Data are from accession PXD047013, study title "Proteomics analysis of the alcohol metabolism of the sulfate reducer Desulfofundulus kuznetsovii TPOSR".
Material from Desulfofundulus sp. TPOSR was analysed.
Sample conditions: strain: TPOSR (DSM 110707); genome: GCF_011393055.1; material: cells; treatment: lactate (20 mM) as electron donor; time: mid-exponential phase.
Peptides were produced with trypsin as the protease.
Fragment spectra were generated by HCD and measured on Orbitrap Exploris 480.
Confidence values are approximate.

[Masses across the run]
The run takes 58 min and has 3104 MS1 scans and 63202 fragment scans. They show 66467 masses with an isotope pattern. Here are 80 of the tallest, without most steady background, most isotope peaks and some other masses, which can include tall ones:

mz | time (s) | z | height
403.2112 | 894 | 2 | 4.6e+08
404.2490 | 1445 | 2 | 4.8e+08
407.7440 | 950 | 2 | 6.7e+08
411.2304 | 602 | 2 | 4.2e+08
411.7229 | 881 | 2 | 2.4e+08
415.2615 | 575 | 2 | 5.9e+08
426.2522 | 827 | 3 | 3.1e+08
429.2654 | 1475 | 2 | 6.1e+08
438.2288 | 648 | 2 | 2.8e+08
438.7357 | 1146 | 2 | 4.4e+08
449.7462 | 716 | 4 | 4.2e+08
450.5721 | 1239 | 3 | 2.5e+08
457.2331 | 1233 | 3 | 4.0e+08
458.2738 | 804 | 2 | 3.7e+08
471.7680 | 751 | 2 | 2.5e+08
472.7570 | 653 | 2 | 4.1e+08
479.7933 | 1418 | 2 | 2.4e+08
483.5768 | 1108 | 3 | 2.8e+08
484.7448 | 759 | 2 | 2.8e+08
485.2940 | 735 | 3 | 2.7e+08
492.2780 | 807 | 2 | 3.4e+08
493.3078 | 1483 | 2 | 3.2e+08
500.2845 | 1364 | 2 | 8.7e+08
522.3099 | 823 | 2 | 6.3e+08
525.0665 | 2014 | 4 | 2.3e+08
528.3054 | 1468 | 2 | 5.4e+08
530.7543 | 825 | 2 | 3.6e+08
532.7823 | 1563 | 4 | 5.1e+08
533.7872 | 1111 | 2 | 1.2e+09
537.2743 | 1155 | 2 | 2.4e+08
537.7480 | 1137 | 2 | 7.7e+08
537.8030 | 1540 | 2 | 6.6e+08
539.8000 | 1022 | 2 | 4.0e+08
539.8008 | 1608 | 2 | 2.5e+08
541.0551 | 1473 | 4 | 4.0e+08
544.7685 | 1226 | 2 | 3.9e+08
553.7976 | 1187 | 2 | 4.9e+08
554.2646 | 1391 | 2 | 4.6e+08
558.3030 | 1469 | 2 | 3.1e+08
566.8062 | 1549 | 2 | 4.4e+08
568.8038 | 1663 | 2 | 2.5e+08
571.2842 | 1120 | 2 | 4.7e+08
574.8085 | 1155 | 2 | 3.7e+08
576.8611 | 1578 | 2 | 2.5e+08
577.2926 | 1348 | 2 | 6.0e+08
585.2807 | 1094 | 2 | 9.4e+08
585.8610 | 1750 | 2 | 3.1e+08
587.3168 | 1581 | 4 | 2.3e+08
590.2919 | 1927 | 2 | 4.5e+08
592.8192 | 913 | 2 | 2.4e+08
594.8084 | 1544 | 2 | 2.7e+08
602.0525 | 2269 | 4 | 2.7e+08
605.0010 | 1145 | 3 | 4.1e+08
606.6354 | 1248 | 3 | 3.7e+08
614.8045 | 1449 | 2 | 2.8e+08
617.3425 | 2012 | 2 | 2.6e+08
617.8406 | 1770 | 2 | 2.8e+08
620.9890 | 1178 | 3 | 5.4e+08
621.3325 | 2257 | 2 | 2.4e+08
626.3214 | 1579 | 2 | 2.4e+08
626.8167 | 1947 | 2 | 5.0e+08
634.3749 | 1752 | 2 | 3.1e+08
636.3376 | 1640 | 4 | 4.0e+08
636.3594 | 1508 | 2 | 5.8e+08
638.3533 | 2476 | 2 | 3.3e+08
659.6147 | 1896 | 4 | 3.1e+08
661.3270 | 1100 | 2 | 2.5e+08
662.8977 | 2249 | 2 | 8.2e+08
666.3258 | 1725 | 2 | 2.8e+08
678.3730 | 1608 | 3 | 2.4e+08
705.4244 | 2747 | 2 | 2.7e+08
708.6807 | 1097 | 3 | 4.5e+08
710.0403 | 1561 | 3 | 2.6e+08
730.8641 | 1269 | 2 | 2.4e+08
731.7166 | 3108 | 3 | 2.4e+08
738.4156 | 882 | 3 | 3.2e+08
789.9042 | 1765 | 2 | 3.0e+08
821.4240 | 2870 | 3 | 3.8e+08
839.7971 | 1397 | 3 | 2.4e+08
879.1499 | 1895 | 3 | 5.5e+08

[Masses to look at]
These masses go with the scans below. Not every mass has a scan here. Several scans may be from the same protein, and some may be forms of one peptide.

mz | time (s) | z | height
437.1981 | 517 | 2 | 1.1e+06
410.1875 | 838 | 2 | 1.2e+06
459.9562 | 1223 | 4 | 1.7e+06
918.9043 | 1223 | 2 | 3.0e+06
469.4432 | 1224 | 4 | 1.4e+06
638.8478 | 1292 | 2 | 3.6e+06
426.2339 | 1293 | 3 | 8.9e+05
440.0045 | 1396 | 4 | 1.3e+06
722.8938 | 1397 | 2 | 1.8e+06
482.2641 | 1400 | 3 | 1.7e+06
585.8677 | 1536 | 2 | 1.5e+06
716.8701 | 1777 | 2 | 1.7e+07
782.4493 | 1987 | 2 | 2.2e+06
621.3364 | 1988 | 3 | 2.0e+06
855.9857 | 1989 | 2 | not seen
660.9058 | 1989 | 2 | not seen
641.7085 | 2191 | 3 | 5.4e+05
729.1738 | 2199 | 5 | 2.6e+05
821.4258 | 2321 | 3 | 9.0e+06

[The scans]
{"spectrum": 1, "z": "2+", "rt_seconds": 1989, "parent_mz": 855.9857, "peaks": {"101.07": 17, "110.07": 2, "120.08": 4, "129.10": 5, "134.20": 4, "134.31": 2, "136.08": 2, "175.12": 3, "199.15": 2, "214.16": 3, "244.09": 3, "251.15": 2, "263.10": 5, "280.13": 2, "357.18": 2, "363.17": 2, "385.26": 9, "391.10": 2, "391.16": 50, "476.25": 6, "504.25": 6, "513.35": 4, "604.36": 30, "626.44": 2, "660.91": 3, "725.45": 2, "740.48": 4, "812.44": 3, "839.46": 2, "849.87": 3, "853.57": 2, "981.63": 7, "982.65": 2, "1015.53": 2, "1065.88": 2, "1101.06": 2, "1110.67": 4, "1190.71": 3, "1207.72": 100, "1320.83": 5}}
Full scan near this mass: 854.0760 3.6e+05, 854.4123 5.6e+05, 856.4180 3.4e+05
First choice: FDQIPEGALNIKPIR
Conf.: near certain, 99%
From: sulfate adenylyltransferase (SAMN02745219_03055, A0A1M6L4S9, Desulfofundulus thermosubterraneus)
Fragment annotation: immonium Q (101.07); immonium F (120.08); y(1)+ (175.12); internal DQ (244.09); b(2)+ (263.10); internal DQI (357.18); a(3)+ (363.17); y(3)+ (385.26); b(3)+ (391.16); a(4)+ (476.25); b(4)+ (504.25); y(4)+ (513.35); y(11)++ (604.36); y(5)+ (626.44); y(12)++ (660.91); y(6)+ (740.48); y(7)+ (853.57); y(9)+ (981.63); y(10)+ (1110.67); y(11)+ (1207.72)

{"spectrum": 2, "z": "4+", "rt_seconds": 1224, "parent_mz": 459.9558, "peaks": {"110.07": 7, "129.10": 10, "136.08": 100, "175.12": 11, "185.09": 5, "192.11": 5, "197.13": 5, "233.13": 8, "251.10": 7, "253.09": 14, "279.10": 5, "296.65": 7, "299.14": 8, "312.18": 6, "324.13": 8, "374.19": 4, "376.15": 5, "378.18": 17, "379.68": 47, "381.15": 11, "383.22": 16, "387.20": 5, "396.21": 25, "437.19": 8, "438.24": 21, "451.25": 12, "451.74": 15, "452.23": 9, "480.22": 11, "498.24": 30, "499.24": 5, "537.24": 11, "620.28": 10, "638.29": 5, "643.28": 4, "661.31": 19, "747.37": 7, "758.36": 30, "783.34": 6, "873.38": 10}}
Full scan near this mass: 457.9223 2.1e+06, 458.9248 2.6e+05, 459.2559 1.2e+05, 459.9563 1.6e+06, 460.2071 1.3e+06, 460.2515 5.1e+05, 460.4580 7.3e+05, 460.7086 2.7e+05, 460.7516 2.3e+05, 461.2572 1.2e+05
First choice: DHAGVGTYYDPYDAHR
Conf.: near certain, 99%
From: sulfate adenylyltransferase (SAMN02745219_03055, A0A1M6L4S9, Desulfofundulus thermosubterraneus)
Fragment annotation: immonium H (110.07); immonium Y (136.08); y(1)+ (175.12); y(3)++ (192.11); internal YD-CO (251.10); b(2)+ (253.09); internal YD (279.10); y(2)+ (312.18); b(3)+ (324.13); internal YDP (376.15); y(6)++ (379.68); b(4)+ (381.15); y(3)+ (383.22); y(7)++ (437.19); b(5)+ (480.22); y(4)+ (498.24); b(6)+ (537.24); b(7)-H2O+ (620.28); b(7)+ (638.29); y(5)+ (661.31); y(6)+ (758.36); b(8)-H2O+ (783.34); y(7)+ (873.38)

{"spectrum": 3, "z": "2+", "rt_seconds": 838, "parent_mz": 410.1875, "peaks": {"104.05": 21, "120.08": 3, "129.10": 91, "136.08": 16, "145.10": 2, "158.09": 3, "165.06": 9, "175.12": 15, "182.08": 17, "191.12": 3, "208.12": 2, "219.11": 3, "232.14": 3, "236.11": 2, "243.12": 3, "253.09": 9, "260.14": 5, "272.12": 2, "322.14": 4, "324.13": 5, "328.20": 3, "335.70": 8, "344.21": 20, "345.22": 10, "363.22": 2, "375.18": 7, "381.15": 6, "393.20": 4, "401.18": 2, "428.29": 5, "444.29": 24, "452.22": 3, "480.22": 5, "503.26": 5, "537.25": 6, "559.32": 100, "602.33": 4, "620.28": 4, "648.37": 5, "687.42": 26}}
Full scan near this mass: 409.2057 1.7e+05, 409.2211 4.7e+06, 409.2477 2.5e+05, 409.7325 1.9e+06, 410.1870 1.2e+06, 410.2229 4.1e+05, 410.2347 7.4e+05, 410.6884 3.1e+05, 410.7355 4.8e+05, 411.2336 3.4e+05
Compared with scan 2, the neutral mass is about 1017.43 Da lighter. The peaks in common include that scan's b(2)+, b(3)+, b(4)+, b(5)+ and b(6)+.
First choice: DHAGVGTY
Conf.: very likely, 90%
From: sulfate adenylyltransferase (SAMN02745219_03055, A0A1M6L4S9, Desulfofundulus thermosubterraneus)
Fragment annotation: immonium Y (136.08); y(1)+ (182.08); b(2)+ (253.09); y(3)-H2O+ (322.14); b(3)+ (324.13); b(4)+ (381.15); precursor-H2O++ (401.18); a(5)+ (452.22); b(5)+ (480.22); b(6)+ (537.25); b(7)-H2O+ (620.28)

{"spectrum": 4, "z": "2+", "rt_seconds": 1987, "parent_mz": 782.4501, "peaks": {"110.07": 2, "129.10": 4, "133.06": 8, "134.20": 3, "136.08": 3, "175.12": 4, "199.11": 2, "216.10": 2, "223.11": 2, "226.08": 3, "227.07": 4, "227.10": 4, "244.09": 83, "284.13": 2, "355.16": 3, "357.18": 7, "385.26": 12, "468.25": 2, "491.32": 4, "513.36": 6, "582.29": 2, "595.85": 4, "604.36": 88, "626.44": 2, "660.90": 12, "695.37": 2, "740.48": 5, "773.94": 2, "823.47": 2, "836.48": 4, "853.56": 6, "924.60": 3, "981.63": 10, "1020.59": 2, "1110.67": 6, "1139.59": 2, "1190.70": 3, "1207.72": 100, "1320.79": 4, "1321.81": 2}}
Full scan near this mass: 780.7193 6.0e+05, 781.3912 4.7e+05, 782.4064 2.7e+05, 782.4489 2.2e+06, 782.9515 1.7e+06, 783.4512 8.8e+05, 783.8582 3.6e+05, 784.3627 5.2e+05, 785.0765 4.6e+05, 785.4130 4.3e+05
Against scan 1, the neutral mass is about 147.07 Da lighter. The peaks in common include scan 1's y(5)+, y(6)+, y(7)+, y(9)+, y(10)+, y(11)+, y(11)++ and y(12)++. Moved by the same mass: scan 1's b(3)+ to 244.09 (b(2)+ here), b(4)+ to 357.18 (b(3)+ here).
First choice: DQIPEGALNIKPIR
Conf.: near certain, 99%
From: sulfate adenylyltransferase (SAMN02745219_03055, A0A1M6L4S9, Desulfofundulus thermosubterraneus)
Fragment annotation: y(1)+ (175.12); internal PE-CO (199.11); a(2)+ (216.10); b(2)-H2O+ (226.08); b(2)-NH3+ (227.07); internal PE (227.10); b(2)+ (244.09); internal PEG (284.13); internal PEGA (355.16); b(3)+ (357.18); y(3)+ (385.26); internal QIPE (468.25); y(9)++ (491.32); y(4)+ (513.36); internal PEGALN (582.29); y(11)-NH3++ (595.85); y(11)++ (604.36); y(5)+ (626.44); y(12)++ (660.90); y(6)+ (740.48); precursor-NH3++ (773.94); y(7)+ (853.56); y(8)+ (924.60); y(9)+ (981.63); y(10)+ (1110.67); y(11)-NH3+ (1190.70); y(11)+ (1207.72); y(12)+ (1320.79)

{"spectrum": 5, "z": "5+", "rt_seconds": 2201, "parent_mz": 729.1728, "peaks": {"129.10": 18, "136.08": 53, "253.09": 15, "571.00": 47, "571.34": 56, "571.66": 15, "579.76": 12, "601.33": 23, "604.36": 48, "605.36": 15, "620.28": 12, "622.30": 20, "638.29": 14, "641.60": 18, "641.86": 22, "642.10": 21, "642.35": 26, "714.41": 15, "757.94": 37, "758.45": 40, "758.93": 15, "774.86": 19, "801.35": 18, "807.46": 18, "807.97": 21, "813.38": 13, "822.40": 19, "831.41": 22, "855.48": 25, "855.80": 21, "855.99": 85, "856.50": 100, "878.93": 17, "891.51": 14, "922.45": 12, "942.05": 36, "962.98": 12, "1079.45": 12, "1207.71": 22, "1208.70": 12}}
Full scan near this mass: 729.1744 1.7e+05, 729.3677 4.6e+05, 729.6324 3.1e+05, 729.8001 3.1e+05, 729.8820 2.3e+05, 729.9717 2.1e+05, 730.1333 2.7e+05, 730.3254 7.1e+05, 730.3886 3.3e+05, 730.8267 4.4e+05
First choice: DHAGVGTYYDPYDAHRIFDQIPEGALNIKPIR
Conf.: toss-up, 60%
Not ruled out: other (toss-up, 40%)
From: sulfate adenylyltransferase (SAMN02745219_03055, A0A1M6L4S9, Desulfofundulus thermosubterraneus), if the peptide is right
Fragment annotation: immonium Y (136.08); b(2)+ (253.09); y(11)++ (604.36); b(7)-H2O+ (620.28); b(7)+ (638.29); b(8)+ (801.35); y(15)++ (855.99); y(15)++ isotope (856.50); b(10)+ (1079.45); y(11)+ (1207.71)

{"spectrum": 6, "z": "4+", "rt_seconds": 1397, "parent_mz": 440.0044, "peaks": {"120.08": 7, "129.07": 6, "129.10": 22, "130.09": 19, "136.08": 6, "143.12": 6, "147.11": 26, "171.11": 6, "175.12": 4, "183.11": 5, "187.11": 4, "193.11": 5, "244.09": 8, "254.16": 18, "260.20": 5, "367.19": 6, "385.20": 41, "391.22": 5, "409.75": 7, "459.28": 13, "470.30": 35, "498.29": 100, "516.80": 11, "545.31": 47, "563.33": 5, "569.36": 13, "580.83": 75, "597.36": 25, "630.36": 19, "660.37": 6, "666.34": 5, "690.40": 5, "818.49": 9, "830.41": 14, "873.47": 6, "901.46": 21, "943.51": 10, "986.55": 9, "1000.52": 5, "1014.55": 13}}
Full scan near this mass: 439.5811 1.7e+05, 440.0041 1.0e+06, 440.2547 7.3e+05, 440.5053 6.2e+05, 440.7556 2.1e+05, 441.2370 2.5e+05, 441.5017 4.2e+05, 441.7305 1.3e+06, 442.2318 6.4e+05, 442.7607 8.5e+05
First choice: RPMLVAGDVYRPAAIK
Conf.: near certain, 99%
From: Signal recognition particle protein (ffh, A0A1M6KU80, Desulfofundulus thermosubterraneus)
Fragment annotation: internal AG (129.07); y(1)-H2O+ (129.10); y(1)-NH3+ (130.09); immonium Y (136.08); internal VA-CO (143.12); y(1)+ (147.11); internal VA (171.11); b(3)++ (193.11); internal AGD (244.09); b(2)+ (254.16); y(2)+ (260.20); b(3)-H2O+ (367.19); b(3)+ (385.20); y(7)++ (409.75); y(8)++ (459.28); a(4)+ (470.30); b(4)+ (498.29); y(9)++ (516.80); y(10)++ (545.31); a(5)+ (569.36); y(11)++ (580.83); b(5)+ (597.36); y(12)++ (630.36); y(7)+ (818.49)

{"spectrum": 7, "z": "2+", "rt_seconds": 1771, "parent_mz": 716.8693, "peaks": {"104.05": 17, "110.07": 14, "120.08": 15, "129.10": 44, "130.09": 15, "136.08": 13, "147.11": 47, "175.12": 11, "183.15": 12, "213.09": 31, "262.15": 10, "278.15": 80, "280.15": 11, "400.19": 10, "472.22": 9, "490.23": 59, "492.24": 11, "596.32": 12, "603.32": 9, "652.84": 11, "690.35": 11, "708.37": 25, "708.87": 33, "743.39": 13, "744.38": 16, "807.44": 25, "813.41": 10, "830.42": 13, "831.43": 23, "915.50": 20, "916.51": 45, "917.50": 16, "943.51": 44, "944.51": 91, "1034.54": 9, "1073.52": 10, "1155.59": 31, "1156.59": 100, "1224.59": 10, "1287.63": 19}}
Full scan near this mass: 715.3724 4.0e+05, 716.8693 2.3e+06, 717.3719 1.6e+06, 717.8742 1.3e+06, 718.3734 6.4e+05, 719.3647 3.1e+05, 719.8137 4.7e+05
First choice: ERNPVFSLPDMK
Conf.: near certain, 99%
From: sulfate adenylyltransferase (SAMN02745219_03055, A0A1M6L4S9, Desulfofundulus thermosubterraneus)
Fragment annotation: immonium M (104.05); immonium F (120.08); y(1)-H2O+ (129.10); y(1)-NH3+ (130.09); y(1)+ (147.11); y(2)+ (278.15); b(3)+ (400.19); y(4)-H2O+ (472.22); y(4)+ (490.23); b(5)+ (596.32); y(5)+ (603.32); y(6)+ (690.35); b(6)+ (743.39); b(7)-NH3+ (813.41); b(7)+ (830.42); b(8)+ (943.51); b(10)+ (1155.59)

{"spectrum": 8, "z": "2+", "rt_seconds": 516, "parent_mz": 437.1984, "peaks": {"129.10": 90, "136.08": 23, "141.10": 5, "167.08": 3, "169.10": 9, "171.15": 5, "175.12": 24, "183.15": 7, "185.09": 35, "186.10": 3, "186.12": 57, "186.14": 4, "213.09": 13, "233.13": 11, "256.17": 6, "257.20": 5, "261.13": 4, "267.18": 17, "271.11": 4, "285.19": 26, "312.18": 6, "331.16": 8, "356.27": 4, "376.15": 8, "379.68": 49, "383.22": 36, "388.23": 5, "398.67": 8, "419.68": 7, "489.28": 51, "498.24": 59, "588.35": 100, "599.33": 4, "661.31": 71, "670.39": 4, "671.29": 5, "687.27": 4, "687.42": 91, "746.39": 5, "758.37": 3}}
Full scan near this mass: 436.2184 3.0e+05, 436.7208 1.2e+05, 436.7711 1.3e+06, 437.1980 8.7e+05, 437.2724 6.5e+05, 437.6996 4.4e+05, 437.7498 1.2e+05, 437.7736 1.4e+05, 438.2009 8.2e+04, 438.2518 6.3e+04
Compared with scan 2, the neutral mass is about 963.41 Da lighter. The peaks in common include scan 2's y(1)+, y(2)+, y(3)+, y(4)+, y(5)+, y(6)+ and y(6)++.
First choice: DPYDAHR
Conf.: near certain, 99%
From: sulfate adenylyltransferase (SAMN02745219_03055, A0A1M6L4S9, Desulfofundulus thermosubterraneus)
Fragment annotation: immonium Y (136.08); y(1)+ (175.12); a(2)+ (185.09); b(2)+ (213.09); y(2)+ (312.18); y(5)++ (331.16); b(3)+ (376.15); y(6)++ (379.68); y(3)+ (383.22); y(4)+ (498.24); y(5)+ (661.31); y(6)+ (758.37)

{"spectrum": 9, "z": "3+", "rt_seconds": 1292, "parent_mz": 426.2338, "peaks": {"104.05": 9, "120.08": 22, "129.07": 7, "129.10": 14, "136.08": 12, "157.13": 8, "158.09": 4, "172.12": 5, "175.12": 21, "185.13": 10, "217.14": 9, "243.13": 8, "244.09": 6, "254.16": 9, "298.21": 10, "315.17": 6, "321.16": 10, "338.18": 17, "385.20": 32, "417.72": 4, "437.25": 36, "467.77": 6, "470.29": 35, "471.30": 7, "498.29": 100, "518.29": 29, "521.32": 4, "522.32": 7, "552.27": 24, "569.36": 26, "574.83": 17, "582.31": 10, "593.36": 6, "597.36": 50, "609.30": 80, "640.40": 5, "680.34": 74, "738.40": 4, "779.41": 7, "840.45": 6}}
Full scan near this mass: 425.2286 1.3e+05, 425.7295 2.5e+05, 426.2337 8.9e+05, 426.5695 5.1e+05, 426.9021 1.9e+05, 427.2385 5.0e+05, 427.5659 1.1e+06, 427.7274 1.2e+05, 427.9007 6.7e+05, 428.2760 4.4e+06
Relative to scan 6, this peptide measures about 480.31 Da lighter. Recurring here: that scan's b(2)+, b(3)+, b(4)+ and b(5)+. Moved by the same mass: that scan's y(7)+ to 338.18 (y(2)+ here).
First choice: RPMLVAGDVYR
Conf.: near certain, 99%
From: Signal recognition particle protein (ffh, A0A1M6KU80, Desulfofundulus thermosubterraneus)
Fragment annotation: immonium M (104.05); internal AG (129.07); immonium Y (136.08); y(1)-NH3+ (158.09); y(1)+ (175.12); internal AGD (244.09); b(2)+ (254.16); y(2)-NH3+ (321.16); y(2)+ (338.18); b(3)+ (385.20); y(3)+ (437.25); a(4)+ (470.29); b(4)+ (498.29); a(5)+ (569.36); b(5)+ (597.36); y(5)+ (609.30); y(6)+ (680.34); y(7)+ (779.41); b(8)+ (840.45)

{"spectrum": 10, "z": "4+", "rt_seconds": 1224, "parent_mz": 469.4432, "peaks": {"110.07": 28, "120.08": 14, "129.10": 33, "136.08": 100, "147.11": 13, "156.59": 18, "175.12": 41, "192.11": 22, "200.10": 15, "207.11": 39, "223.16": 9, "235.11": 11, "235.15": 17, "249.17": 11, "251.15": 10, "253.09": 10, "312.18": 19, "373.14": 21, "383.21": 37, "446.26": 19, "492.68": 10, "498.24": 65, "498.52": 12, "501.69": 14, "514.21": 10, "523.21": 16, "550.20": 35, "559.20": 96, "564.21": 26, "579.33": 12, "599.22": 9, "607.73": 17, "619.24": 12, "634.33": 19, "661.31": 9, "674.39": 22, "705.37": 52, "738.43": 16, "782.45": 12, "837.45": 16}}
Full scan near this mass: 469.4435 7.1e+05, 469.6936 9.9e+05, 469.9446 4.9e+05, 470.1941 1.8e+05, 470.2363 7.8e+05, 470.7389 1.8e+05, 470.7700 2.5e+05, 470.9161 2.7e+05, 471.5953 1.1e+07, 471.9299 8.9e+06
Against scan 2, this peptide measures about 37.95 Da heavier. Shared peaks include scan 2's b(2)+, y(1)+, y(2)+, y(3)+, y(3)++, y(4)+ and y(5)+.
First choice: DHAGVGTYYDPYDAHR, carrying a calcium ion in place of two protons (+37.947 Da) at an undetermined site
Conf.: very likely, 90%
From: sulfate adenylyltransferase (SAMN02745219_03055, A0A1M6L4S9, Desulfofundulus thermosubterraneus)
Fragment annotation: immonium H (110.07); immonium Y (136.08); y(2)++ (156.59); y(1)+ (175.12); y(3)++ (192.11); b(2)+ (253.09); y(2)+ (312.18); y(3)+ (383.21); y(4)+ (498.24); b(10)-H2O++ (550.20); b(10)++ (559.20); b(11)++ (607.73); y(9)++ (619.24); y(5)+ (661.31)

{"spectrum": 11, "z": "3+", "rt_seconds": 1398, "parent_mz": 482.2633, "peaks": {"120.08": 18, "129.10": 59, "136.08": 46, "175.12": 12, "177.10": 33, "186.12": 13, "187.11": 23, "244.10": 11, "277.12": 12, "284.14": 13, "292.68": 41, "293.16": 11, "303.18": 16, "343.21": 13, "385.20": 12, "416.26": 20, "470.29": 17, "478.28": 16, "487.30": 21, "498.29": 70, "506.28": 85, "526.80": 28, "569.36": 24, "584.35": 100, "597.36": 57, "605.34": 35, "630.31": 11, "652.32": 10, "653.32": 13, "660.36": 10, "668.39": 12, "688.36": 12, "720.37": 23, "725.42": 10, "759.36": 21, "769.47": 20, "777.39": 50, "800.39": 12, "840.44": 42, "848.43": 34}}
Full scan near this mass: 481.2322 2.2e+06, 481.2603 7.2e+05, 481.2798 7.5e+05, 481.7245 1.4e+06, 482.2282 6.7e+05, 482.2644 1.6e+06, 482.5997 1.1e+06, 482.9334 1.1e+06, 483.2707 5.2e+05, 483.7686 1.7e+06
Compared with scan 9, this peptide measures about 168.09 Da heavier. Recurring here: that scan's b(3)+, b(4)+, b(5)+ and b(8)+. Moved by the same mass: scan 9's y(1)+ to 343.21 (y(3)+ here), y(2)+ to 506.28 (y(4)+ here), y(3)+ to 605.34 (y(5)+ here), y(5)+ to 777.39 (y(7)+ here), y(6)+ to 848.43 (y(8)+ here).
First choice: RPMLVAGDVYRPA
Conf.: near certain, 99%
From: Signal recognition particle protein (ffh, A0A1M6KU80, Desulfofundulus thermosubterraneus)
Fragment annotation: immonium Y (136.08); y(2)+ (187.11); internal AGD (244.10); y(3)+ (343.21); b(3)+ (385.20); a(4)+ (470.29); b(4)+ (498.29); y(4)+ (506.28); a(5)+ (569.36); b(5)+ (597.36); y(5)+ (605.34); b(6)+ (668.39); y(6)+ (720.37); b(7)+ (725.42); y(7)+ (777.39); b(8)+ (840.44); y(8)+ (848.43)

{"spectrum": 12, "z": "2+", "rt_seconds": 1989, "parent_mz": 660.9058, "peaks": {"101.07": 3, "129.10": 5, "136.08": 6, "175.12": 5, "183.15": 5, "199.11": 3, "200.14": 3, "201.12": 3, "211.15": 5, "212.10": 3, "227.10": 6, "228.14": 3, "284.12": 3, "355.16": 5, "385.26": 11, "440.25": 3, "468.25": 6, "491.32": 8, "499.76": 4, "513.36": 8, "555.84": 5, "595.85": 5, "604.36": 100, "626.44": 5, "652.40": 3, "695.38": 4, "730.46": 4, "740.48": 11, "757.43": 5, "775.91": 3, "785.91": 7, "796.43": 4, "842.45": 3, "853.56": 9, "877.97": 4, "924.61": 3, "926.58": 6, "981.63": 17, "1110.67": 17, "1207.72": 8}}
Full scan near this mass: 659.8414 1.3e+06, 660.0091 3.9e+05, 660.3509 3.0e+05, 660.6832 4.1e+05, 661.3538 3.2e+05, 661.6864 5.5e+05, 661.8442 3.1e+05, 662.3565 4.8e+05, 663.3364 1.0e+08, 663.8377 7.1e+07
Compared with scan 4, the neutral mass is about 243.09 Da lighter. The peaks in common include that scan's y(6)+, y(7)+, y(8)+, y(9)+, y(9)++, y(10)+, y(11)+ and y(11)++.
First choice: IPEGALNIKPIR
Conf.: near certain, 99%
From: sulfate adenylyltransferase (SAMN02745219_03055, A0A1M6L4S9, Desulfofundulus thermosubterraneus)
Fragment annotation: y(1)+ (175.12); a(2)+ (183.15); internal PE-CO (199.11); internal LN-CO (200.14); b(2)+ (211.15); internal PE (227.10); internal LN (228.14); internal PEG (284.12); internal PEGA (355.16); y(3)+ (385.26); a(5)+ (440.25); b(5)+ (468.25); y(9)++ (491.32); y(4)+ (513.36); y(10)++ (555.84); y(11)-NH3++ (595.85); y(11)++ (604.36); y(5)+ (626.44); precursor-NH3++ (652.40); b(7)+ (695.38); y(6)+ (740.48); y(7)+ (853.56); y(8)+ (924.61); y(9)+ (981.63); y(10)+ (1110.67); y(11)+ (1207.72)

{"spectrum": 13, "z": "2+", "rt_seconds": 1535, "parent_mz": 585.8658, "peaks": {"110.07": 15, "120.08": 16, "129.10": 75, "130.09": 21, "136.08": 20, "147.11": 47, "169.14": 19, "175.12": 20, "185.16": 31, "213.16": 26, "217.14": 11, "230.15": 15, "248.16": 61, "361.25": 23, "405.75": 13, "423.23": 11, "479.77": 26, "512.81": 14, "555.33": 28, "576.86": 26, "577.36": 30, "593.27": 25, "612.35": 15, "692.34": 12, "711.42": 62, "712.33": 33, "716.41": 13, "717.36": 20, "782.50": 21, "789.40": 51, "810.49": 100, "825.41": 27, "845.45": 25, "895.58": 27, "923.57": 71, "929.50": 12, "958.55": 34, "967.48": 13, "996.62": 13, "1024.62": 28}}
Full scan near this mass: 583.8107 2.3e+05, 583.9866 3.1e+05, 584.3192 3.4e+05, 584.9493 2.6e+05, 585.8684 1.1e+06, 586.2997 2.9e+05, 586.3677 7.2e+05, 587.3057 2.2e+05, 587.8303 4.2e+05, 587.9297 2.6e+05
First choice: RLGLDGVVLTK
Conf.: near certain, 99%
From: Signal recognition particle protein (ffh, A0A1M6KU80, Desulfofundulus thermosubterraneus)
Fragment annotation: y(1)-H2O+ (129.10); y(1)-NH3+ (130.09); y(1)+ (147.11); internal VL-CO (185.16); internal VL (213.16); y(2)-H2O+ (230.15); y(2)+ (248.16); y(3)+ (361.25); b(8)++ (405.75); b(10)++ (512.81); b(5)+ (555.33); precursor-H2O++ (576.86); precursor-H2O++ isotope (577.36); b(6)+ (612.35); b(7)+ (711.42); a(8)+ (782.50); b(8)+ (810.49); a(9)+ (895.58); b(9)+ (923.57); y(10)-H2O+ (996.62); b(10)+ (1024.62)

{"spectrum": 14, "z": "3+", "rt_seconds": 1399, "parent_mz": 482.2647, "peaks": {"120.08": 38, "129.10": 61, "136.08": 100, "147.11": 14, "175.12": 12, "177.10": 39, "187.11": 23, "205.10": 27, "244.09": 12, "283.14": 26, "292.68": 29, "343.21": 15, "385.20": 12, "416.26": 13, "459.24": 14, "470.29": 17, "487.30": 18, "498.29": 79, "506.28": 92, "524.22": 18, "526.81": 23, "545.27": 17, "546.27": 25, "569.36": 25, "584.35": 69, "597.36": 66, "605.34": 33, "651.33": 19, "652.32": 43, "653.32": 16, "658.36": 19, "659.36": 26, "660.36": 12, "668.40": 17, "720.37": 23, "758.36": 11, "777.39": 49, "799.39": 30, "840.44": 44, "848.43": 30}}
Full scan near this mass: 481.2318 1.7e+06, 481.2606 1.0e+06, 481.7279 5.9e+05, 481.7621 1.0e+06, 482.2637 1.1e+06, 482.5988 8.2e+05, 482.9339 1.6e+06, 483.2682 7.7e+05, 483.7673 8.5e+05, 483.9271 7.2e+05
Same precursor as scan 11 and at about the same time. Recurring here: that scan's b(8)+, y(2)+, y(3)+, y(4)+, y(5)+, y(6)+, y(7)+ and y(8)+.
First choice: RPMLVAGDVYRPA
Conf.: near certain, 99%
From: Signal recognition particle protein (ffh, A0A1M6KU80, Desulfofundulus thermosubterraneus)
Fragment annotation: immonium Y (136.08); y(2)+ (187.11); internal AGD (244.09); y(3)+ (343.21); b(3)+ (385.20); a(4)+ (470.29); b(4)+ (498.29); y(4)+ (506.28); a(5)+ (569.36); b(5)+ (597.36); y(5)+ (605.34); b(6)+ (668.40); y(6)+ (720.37); y(7)+ (777.39); b(8)+ (840.44); y(8)+ (848.43)

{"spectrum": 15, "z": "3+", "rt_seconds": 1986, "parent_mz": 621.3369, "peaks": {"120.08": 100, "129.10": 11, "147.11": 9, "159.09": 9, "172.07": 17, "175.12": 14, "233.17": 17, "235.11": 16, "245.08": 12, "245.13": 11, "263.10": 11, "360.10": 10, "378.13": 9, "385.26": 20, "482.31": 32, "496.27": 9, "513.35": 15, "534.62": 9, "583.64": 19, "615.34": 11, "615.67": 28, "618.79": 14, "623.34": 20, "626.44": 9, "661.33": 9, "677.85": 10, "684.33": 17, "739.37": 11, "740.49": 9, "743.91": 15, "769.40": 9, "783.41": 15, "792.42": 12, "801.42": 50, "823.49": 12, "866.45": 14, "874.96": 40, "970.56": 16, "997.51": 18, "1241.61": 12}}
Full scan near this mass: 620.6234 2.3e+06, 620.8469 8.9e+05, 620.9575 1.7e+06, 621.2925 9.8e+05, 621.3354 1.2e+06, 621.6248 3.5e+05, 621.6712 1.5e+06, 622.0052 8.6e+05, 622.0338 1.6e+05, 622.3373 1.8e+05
Against scan 1, this peptide measures about 151.03 Da heavier. The peaks in common include scan 1's y(1)+, y(3)+, y(4)+ and y(5)+.
First choice: IFDQIPEGALNIKPIR + a calcium ion in place of two protons (+37.947 Da) (site open)
Conf.: very likely, 90%
From: sulfate adenylyltransferase (SAMN02745219_03055, A0A1M6L4S9, Desulfofundulus thermosubterraneus)
Fragment annotation: immonium F (120.08); y(1)+ (175.12); a(2)+ (233.17); internal FD-CO (235.11); internal FD (263.10); y(3)+ (385.26); y(13)+++ (496.27); y(4)+ (513.35); y(14)+++ (534.62); y(15)+++ (583.64); precursor-H2O+++ (615.34); precursor-NH3+++ (615.67); y(11)++ (623.34); y(5)+ (626.44); b(13)++ (739.37); y(13)++ (743.91); y(14)-H2O++ (792.42); y(14)++ (801.42); y(15)-NH3++ (866.45); y(15)++ (874.96)

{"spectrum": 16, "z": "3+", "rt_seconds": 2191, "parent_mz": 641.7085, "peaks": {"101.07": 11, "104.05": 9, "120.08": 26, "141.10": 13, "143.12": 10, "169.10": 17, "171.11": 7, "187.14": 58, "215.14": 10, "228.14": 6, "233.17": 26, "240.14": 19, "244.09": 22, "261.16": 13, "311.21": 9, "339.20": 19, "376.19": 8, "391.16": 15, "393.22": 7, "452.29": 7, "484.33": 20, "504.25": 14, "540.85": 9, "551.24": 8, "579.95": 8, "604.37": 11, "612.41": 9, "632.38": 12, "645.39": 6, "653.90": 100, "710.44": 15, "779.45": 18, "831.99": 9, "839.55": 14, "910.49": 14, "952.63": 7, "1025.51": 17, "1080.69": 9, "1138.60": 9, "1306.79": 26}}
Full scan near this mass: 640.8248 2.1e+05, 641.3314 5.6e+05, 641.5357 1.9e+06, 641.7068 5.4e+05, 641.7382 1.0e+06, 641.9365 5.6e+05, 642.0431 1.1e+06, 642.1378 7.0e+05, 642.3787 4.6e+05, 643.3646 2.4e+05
First choice: IFDQIPEGALNIKPIRV
Conf.: near certain, 99%
From: sulfate adenylyltransferase (SAMN02745219_03055, A0A1M6L4S9, Desulfofundulus thermosubterraneus)
Fragment annotation: immonium Q (101.07); immonium F (120.08); internal LN (228.14); a(2)+ (233.17); internal DQ (244.09); b(2)+ (261.16); internal QIP (339.20); b(3)+ (376.19); internal FDQ (391.16); y(4)+ (484.33); b(4)+ (504.25); y(10)++ (540.85); y(5)+ (612.41); y(12)-NH3++ (645.39); y(12)++ (653.90); y(13)++ (710.44); y(15)++ (831.99); y(7)+ (839.55); y(8)+ (952.63); y(10)+ (1080.69); y(12)+ (1306.79)

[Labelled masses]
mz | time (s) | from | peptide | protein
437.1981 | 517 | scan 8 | DPYDAHR | sulfate adenylyltransferase (A0A1M6L4S9)
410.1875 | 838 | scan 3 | DHAGVGTY | sulfate adenylyltransferase (A0A1M6L4S9)
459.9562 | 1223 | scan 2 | DHAGVGTYYDPYDAHR | sulfate adenylyltransferase (A0A1M6L4S9)
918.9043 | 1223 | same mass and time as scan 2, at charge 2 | DHAGVGTYYDPYDAHR | sulfate adenylyltransferase (A0A1M6L4S9)
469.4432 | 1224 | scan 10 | DHAGVGTYYDPYDAHR with a calcium ion in place of two protons (+37.947 Da) (unlocalised) | sulfate adenylyltransferase (A0A1M6L4S9)
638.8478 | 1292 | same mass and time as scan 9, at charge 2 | RPMLVAGDVYR | ffh
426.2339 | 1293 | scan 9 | RPMLVAGDVYR | ffh
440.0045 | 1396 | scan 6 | RPMLVAGDVYRPAAIK | ffh
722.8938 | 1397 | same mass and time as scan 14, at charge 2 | RPMLVAGDVYRPA | ffh
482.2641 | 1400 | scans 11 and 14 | RPMLVAGDVYRPA | ffh
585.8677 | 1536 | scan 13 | RLGLDGVVLTK | ffh
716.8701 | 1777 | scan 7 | ERNPVFSLPDMK | sulfate adenylyltransferase (A0A1M6L4S9)
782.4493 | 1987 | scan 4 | DQIPEGALNIKPIR | sulfate adenylyltransferase (A0A1M6L4S9)
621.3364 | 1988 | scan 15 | IFDQIPEGALNIKPIR with a calcium ion in place of two protons (+37.947 Da) (unlocalised) | sulfate adenylyltransferase (A0A1M6L4S9)
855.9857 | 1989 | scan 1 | FDQIPEGALNIKPIR | sulfate adenylyltransferase (A0A1M6L4S9)
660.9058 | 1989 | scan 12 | IPEGALNIKPIR | sulfate adenylyltransferase (A0A1M6L4S9)
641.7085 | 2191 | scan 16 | IFDQIPEGALNIKPIRV | sulfate adenylyltransferase (A0A1M6L4S9)
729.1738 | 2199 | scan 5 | DHAGVGTYYDPYDAHRIFDQIPEGALNIKPIR (uncertain) | sulfate adenylyltransferase (A0A1M6L4S9), if the peptide is right
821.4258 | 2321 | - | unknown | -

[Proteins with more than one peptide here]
- Scans 1, 2, 3, 4, 7, 8, 10, 12, 15 and 16: 9 peptides of sulfate adenylyltransferase (SAMN02745219_03055, A0A1M6L4S9, Desulfofundulus thermosubterraneus). These scans cover residues 300-332 and 408-419 of its 420 residues. Scan 5 may belong here too.
- Scans 6, 9, 11, 13 and 14: 4 peptides of Signal recognition particle protein (ffh, A0A1M6KU80, Desulfofundulus thermosubterraneus). These scans cover residues 122-137 and 230-240 of its 447 residues.